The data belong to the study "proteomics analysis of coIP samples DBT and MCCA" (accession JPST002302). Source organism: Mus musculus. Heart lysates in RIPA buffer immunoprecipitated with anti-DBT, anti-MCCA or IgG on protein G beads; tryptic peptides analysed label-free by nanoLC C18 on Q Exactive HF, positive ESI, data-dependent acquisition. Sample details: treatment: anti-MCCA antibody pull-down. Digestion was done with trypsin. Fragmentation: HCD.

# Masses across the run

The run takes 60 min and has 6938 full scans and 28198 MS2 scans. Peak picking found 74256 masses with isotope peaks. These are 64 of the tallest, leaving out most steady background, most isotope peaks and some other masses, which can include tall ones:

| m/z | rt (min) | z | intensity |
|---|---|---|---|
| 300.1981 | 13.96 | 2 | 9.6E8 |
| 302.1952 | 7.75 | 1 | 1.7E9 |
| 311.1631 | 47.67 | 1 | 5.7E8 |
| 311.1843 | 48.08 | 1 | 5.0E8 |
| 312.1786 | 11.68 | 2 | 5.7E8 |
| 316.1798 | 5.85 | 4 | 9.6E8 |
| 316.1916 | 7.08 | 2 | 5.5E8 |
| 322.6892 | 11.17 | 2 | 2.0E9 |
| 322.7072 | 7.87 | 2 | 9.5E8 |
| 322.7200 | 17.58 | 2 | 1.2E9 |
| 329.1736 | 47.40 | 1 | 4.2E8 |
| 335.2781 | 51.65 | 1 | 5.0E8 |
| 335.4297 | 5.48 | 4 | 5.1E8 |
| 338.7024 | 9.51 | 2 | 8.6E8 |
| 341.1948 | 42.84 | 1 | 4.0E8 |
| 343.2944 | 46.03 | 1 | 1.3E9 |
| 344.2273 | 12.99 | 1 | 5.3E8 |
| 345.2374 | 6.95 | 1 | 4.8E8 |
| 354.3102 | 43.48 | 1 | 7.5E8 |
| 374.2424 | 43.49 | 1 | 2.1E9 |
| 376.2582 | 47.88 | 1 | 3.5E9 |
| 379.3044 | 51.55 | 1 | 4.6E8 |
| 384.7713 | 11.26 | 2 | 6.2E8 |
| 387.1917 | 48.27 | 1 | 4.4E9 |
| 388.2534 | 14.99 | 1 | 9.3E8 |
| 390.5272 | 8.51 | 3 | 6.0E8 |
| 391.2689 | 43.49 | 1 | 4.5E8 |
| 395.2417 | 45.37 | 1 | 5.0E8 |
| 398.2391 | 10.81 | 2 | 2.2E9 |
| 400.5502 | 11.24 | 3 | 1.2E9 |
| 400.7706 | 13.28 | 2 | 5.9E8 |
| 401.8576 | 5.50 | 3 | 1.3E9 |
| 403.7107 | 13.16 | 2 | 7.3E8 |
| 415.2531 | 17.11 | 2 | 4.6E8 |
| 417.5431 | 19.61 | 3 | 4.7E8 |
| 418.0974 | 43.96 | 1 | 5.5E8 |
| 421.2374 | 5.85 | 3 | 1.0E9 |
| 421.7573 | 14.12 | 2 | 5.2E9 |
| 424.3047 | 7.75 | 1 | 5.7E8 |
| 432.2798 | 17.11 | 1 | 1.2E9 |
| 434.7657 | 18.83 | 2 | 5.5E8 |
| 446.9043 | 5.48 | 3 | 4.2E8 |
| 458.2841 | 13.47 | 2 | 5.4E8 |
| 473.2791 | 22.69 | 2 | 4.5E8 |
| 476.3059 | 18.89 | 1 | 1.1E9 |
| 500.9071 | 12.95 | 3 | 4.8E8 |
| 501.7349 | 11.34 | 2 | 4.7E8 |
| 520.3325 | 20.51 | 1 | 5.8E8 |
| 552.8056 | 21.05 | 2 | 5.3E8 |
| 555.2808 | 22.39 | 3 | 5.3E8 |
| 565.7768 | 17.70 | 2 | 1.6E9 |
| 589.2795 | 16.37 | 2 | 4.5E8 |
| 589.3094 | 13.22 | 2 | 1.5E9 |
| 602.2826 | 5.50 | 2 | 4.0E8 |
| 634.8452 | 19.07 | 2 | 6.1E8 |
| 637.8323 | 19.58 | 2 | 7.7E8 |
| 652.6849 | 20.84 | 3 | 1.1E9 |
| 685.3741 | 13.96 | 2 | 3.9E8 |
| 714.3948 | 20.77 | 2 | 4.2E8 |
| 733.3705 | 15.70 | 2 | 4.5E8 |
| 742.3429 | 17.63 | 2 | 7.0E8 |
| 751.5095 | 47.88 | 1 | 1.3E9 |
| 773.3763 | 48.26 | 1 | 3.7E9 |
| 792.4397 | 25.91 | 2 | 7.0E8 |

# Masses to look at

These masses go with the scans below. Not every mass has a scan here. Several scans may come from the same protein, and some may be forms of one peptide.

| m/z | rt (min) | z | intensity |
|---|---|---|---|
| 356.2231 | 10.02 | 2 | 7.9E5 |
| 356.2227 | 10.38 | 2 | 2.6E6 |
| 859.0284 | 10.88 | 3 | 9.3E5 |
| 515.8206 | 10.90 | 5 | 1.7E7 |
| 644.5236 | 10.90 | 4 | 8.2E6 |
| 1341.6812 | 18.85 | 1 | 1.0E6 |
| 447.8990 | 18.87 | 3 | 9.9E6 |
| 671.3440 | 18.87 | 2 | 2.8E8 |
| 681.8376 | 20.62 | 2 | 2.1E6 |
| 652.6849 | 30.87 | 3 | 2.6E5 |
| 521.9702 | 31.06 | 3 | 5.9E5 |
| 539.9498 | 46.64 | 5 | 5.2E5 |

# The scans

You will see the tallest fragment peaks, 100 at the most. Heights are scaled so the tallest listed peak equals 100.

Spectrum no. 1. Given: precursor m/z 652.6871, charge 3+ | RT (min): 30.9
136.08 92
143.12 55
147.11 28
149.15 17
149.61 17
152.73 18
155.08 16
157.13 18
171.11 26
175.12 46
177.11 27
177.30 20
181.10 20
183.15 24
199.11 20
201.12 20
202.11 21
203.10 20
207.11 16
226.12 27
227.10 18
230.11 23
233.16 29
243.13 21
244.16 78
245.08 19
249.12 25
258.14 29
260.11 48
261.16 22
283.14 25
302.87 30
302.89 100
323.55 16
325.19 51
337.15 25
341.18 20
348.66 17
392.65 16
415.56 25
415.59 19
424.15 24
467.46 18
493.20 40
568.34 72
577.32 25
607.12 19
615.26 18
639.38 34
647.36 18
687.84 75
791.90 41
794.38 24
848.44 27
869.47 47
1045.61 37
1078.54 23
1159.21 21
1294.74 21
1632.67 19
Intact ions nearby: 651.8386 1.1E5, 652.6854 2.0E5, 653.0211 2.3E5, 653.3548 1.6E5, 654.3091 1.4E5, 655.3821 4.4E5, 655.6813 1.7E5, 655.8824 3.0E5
Marked peaks: none
Call: not identified

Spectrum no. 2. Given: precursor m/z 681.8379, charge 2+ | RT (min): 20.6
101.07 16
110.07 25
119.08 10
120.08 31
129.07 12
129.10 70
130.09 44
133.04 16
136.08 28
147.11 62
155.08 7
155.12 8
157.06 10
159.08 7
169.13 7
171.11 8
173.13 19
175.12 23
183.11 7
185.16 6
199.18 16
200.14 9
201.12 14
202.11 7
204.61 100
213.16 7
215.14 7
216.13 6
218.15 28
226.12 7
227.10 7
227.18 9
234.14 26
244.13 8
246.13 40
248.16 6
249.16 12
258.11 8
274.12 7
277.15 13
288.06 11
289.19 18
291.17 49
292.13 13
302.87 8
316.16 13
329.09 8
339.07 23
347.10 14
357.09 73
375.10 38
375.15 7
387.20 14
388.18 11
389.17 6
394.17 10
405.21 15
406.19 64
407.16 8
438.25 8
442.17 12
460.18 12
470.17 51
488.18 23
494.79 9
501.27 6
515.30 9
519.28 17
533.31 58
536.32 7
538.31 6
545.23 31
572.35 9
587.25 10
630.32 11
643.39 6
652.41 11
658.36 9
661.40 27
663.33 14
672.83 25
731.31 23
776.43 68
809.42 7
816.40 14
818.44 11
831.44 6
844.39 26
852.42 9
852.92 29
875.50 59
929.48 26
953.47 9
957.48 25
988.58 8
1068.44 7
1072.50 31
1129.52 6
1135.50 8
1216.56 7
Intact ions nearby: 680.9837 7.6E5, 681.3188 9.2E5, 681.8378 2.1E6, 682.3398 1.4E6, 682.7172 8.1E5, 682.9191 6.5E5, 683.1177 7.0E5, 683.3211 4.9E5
Marked peaks:
147.11: y(1)
218.15: y(2)
289.19: y(3)
533.31: y(5)
661.40: y(6)
776.43: y(7)
875.50: y(8)
438.25: y(8)^2
988.58: y(9)
494.79: y(9)^2
538.31: y(10)^2
288.06: b(3)
375.10: b(4)
488.18: b(5)
587.25: b(6)
1216.56: b(12)
129.10: y(1)-H2O
130.09: y(1)-NH3
200.14: y(2)-H2O
201.12: y(2)-NH3
357.09: b(4)-H2O
470.17: b(5)-H2O
347.10: a(4)
460.18: a(5)
672.83: precursor-H2O^2
316.16: int(PFA)
387.20: int(PFAA)
120.08: F immonium
Call: C(pyrocam)GSSLVDKPFAAK, 70% / another sequence or form, 30%

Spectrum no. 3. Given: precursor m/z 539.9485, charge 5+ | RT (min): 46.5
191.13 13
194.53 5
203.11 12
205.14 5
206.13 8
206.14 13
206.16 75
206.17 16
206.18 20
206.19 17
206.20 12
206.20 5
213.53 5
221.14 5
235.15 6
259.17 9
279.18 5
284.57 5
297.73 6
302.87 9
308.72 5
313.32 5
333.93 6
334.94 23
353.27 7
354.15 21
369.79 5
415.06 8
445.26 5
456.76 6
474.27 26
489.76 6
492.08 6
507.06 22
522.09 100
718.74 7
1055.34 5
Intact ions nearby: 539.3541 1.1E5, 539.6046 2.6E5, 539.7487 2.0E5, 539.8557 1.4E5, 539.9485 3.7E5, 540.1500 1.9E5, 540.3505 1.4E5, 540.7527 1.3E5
Marked peaks: none
Call: unassigned

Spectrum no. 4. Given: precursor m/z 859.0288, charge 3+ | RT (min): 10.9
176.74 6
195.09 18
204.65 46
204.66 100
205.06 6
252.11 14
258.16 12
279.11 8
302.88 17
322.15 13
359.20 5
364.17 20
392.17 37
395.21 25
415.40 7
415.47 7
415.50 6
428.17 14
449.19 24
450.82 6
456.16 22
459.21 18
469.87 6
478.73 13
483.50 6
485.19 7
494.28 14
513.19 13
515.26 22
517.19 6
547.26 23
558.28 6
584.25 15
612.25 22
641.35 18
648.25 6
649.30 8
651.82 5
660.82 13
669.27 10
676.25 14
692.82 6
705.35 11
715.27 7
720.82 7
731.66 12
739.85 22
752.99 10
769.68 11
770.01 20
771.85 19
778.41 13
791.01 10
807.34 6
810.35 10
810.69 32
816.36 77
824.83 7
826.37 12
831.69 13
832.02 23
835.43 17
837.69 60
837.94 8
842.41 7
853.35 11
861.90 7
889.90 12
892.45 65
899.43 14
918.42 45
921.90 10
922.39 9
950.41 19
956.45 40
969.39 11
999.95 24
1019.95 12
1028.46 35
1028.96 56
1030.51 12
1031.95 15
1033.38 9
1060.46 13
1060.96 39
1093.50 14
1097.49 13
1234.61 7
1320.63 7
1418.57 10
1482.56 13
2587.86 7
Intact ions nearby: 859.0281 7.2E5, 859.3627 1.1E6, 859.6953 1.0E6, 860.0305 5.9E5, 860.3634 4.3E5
Marked peaks:
322.15: y(2)
459.21: y(3)
558.28: y(4)
705.35: y(5)
842.41: y(6)
899.43: y(7)
956.45: y(8)
478.73: y(8)^2
1093.50: y(9)
547.26: y(9)^2
649.30: y(11)^2
692.82: y(12)^2
771.85: y(14)^2
921.90: y(18)^2
950.41: y(19)^2
1031.95: y(20)^2
1060.46: y(21)^2
791.01: y(24)^3
205.06: b(2)
456.16: b(5)
513.19: b(6)
676.25: b(7)
1033.38: b(12)
517.19: b(12)^2
1482.56: b(17)
258.16: y(2)-CH4SO
395.21: y(3)-CH4SO
494.28: y(4)-CH4SO
641.35: y(5)-CH4SO
778.41: y(6)-CH4SO
835.43: y(7)-CH4SO
892.45: y(8)-CH4SO
515.26: y(9)-CH4SO^2
1320.63: y(12)-CH4SO
660.82: y(12)-CH4SO^2
739.85: y(14)-CH4SO^2
889.90: y(18)-CH4SO^2
918.42: y(19)-CH4SO^2
999.95: y(20)-CH4SO^2
1028.46: y(21)-CH4SO^2
392.17: b(5)-CH4SO
449.19: b(6)-CH4SO
612.25: b(7)-CH4SO
669.27: b(8)-CH4SO
1418.57: b(17)-CH4SO
428.17: a(5)
485.19: a(6)
648.25: a(7)
837.69: precursor-CH4SO^3
853.35: precursor-NH3^3
252.11: int(GGH)
1028.96: y(21)-CH4SO^2 isotope
Call: GM(ox)GGHGYGGAGDASSGFHGGHFVHM(ox)R, 99%

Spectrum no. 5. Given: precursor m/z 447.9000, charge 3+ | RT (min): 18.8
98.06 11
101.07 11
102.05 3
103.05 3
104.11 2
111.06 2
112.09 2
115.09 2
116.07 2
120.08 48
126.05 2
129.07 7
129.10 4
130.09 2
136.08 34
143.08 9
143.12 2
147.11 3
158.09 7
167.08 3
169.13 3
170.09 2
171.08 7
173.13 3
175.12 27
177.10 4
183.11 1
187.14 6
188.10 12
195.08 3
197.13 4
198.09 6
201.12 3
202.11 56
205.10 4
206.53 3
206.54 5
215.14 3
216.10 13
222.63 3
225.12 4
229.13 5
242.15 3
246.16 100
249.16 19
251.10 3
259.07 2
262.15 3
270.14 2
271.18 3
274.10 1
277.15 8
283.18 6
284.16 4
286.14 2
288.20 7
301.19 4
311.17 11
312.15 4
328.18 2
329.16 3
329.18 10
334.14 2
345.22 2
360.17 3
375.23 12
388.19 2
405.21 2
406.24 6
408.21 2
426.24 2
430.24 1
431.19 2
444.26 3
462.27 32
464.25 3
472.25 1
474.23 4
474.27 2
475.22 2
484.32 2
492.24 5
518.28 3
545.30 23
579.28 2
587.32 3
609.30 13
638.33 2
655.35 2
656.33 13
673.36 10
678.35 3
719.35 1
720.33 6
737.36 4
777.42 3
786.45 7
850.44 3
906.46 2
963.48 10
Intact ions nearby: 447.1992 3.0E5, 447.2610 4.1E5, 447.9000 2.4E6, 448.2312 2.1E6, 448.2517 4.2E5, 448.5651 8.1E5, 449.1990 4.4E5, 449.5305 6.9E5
Marked peaks:
175.12: y(1)
288.20: y(2)
375.23: y(3)
462.27: y(4)
609.30: y(5)
737.36: y(6)
850.44: y(7)
216.10: b(2)
329.18: b(3)
492.24: b(4)
158.09: y(1)-NH3
271.18: y(2)-NH3
444.26: y(4)-H2O
222.63: y(4)-H2O^2
545.30: y(5)-CH4SO
673.36: y(6)-CH4SO
719.35: y(6)-H2O
720.33: y(6)-NH3
360.17: y(6)-H2O^2
786.45: y(7)-CH4SO
198.09: b(2)-H2O
311.17: b(3)-H2O
312.15: b(3)-NH3
474.23: b(4)-H2O
475.22: b(4)-NH3
587.32: b(5)-H2O
188.10: a(2)
301.19: a(3)
464.25: a(4)
405.21: int(YLQ)
101.07: Q immonium
112.09: R-NH3 immonium
136.08: Y immonium
Call: NTLYLQM(ox)SSLR, 99%

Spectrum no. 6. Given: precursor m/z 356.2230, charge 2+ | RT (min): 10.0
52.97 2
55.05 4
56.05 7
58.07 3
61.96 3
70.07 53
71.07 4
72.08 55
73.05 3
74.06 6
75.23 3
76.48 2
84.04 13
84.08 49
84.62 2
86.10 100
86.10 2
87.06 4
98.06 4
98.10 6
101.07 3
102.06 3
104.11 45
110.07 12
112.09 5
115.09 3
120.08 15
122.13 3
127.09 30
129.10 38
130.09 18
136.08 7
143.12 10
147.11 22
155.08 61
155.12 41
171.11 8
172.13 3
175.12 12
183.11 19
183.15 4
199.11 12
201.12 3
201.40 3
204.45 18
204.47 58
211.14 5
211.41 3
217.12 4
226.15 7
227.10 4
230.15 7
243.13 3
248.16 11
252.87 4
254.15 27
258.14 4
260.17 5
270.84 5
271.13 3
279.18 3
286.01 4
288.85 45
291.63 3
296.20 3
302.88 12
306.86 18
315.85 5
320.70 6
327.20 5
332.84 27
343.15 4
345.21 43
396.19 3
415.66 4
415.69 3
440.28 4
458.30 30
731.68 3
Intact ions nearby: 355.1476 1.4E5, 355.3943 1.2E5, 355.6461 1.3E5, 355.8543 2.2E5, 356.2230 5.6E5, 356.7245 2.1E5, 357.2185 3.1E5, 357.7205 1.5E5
Marked peaks:
147.11: y(1)
248.16: y(2)
345.21: y(3)
458.30: y(4)
98.06: b(1)
155.08: b(2)
254.15: b(3)
129.10: y(1)-H2O
130.09: y(1)-NH3
230.15: y(2)-H2O
327.20: y(3)-H2O
440.28: y(4)-H2O
127.09: a(2)
226.15: a(3)
171.11: int(PT-CO)
183.15: int(LP-CO)
199.11: int(PT)
211.14: int(LP)
70.07: P immonium
72.08: V immonium
74.06: T immonium
84.08: K-NH3 immonium
86.10: L/I immonium
Call: (+26)-AGVLPTK, 85% / another sequence or form, 15%

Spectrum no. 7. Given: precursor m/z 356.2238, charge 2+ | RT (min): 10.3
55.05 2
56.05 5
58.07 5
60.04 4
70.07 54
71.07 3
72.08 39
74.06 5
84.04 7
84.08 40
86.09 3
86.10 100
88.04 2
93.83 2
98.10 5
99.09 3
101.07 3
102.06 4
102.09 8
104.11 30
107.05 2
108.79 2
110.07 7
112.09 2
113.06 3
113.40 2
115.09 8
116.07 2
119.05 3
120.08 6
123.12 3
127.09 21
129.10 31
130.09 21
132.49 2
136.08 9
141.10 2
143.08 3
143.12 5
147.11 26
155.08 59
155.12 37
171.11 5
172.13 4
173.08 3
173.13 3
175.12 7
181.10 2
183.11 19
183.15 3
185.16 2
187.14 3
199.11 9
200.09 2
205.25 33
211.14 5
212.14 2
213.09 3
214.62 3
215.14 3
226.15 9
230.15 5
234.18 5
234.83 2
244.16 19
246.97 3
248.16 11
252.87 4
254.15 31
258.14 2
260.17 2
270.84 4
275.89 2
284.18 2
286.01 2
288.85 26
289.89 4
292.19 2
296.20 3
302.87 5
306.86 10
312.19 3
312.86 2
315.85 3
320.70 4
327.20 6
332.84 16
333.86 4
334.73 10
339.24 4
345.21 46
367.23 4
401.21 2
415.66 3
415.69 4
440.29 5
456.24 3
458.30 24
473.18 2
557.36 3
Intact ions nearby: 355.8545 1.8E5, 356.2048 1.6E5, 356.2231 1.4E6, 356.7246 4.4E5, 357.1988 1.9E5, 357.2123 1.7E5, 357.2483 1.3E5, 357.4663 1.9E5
The same precursor as scan 6 and at about the same time. The peaks in common include scan 6's b(2), b(3), y(1), y(2), y(3) and y(4).
Marked peaks:
147.11: y(1)
248.16: y(2)
345.21: y(3)
458.30: y(4)
557.36: y(5)
155.08: b(2)
254.15: b(3)
367.23: b(4)
129.10: y(1)-H2O
130.09: y(1)-NH3
230.15: y(2)-H2O
327.20: y(3)-H2O
440.29: y(4)-H2O
127.09: a(2)
226.15: a(3)
339.24: a(4)
171.11: int(PT-CO)
181.10: int(PT-H2O)
183.15: int(LP-CO)
199.11: int(PT)
211.14: int(LP)
312.19: int(LPT)
70.07: P immonium
72.08: V immonium
74.06: T immonium
84.08: K-NH3 immonium
86.10: L/I immonium
Call: (+26)-AGVLPTK, 85% / another sequence or form, 15%

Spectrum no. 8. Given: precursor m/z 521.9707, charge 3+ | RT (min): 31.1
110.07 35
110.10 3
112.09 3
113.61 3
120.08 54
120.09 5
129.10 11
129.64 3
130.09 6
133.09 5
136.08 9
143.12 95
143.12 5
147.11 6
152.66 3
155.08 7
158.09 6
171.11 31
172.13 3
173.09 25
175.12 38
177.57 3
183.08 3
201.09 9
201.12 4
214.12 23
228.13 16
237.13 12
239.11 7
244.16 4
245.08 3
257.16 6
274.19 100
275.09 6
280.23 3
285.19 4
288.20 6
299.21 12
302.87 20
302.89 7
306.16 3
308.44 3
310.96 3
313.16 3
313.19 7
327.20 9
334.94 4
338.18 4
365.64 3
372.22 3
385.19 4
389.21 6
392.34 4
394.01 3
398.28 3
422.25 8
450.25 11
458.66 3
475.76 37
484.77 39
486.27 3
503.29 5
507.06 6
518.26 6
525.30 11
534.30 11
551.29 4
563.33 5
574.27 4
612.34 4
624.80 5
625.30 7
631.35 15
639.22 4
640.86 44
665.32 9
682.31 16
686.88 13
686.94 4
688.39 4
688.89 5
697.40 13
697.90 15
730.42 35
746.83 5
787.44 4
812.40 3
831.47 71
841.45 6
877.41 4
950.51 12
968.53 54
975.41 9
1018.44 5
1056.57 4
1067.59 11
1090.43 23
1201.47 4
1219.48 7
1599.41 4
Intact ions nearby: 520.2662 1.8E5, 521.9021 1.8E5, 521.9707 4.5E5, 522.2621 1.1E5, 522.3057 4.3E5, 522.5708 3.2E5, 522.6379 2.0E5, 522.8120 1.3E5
Marked peaks:
175.12: y(1)
288.20: y(2)
503.29: y(4)
631.35: y(5)
730.42: y(6)
831.47: y(7)
968.53: y(8)
484.77: y(8)^2
1067.59: y(9)
534.30: y(9)^2
612.34: y(11)^2
640.86: y(12)^2
697.40: y(13)^2
171.11: b(2)
158.09: y(1)-NH3
372.22: y(3)-NH3
486.27: y(4)-NH3
950.51: y(8)-H2O
475.76: y(8)-H2O^2
525.30: y(9)-H2O^2
688.39: y(13)-H2O^2
686.88: b(14)-NH3^2
143.12: a(2)
201.12: int(TV)
214.12: int(GGV)
228.13: int(VQ)
237.13: int(VH)
239.11: int(HT)
313.19: int(GGVV)
327.20: int(LGGV)
338.18: int(VHT)
110.07: H immonium
112.09: R-NH3 immonium
688.89: y(13)-H2O^2 isotope
697.90: y(13)^2 isotope
Call: GLLGGVVHTVQNTLR, 99%

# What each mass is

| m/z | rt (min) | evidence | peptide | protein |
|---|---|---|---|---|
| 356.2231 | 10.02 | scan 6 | (+26)-AGVLPTK | Ptgr3 |
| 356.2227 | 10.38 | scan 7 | (+26)-AGVLPTK | Ptgr3 |
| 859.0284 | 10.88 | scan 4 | GM(ox)GGHGYGGAGDASSGFHGGHFVHM(ox)R | Hnrnph3 |
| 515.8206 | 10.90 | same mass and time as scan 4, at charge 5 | GM(ox)GGHGYGGAGDASSGFHGGHFVHM(ox)R | Hnrnph3 |
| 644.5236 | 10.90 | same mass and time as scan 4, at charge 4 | GM(ox)GGHGYGGAGDASSGFHGGHFVHM(ox)R | Hnrnph3 |
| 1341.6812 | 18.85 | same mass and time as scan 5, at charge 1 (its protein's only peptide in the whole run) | NTLYLQM(ox)SSLR | Ig heavy chain V region 5-76 (P18529) (rests on one peptide) |
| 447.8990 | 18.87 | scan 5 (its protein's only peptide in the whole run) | NTLYLQM(ox)SSLR | Ig heavy chain V region 5-76 (P18529) (rests on one peptide) |
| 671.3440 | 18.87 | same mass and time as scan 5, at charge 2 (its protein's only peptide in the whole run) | NTLYLQM(ox)SSLR | Ig heavy chain V region 5-76 (P18529) (rests on one peptide) |
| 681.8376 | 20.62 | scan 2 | C(pyrocam)GSSLVDKPFAAK (uncertain) | Fhl2, if the peptide is right |
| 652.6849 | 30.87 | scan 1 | unlabelled | - |
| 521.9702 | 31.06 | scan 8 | GLLGGVVHTVQNTLR | Plin1 |
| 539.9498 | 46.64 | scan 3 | unlabelled | - |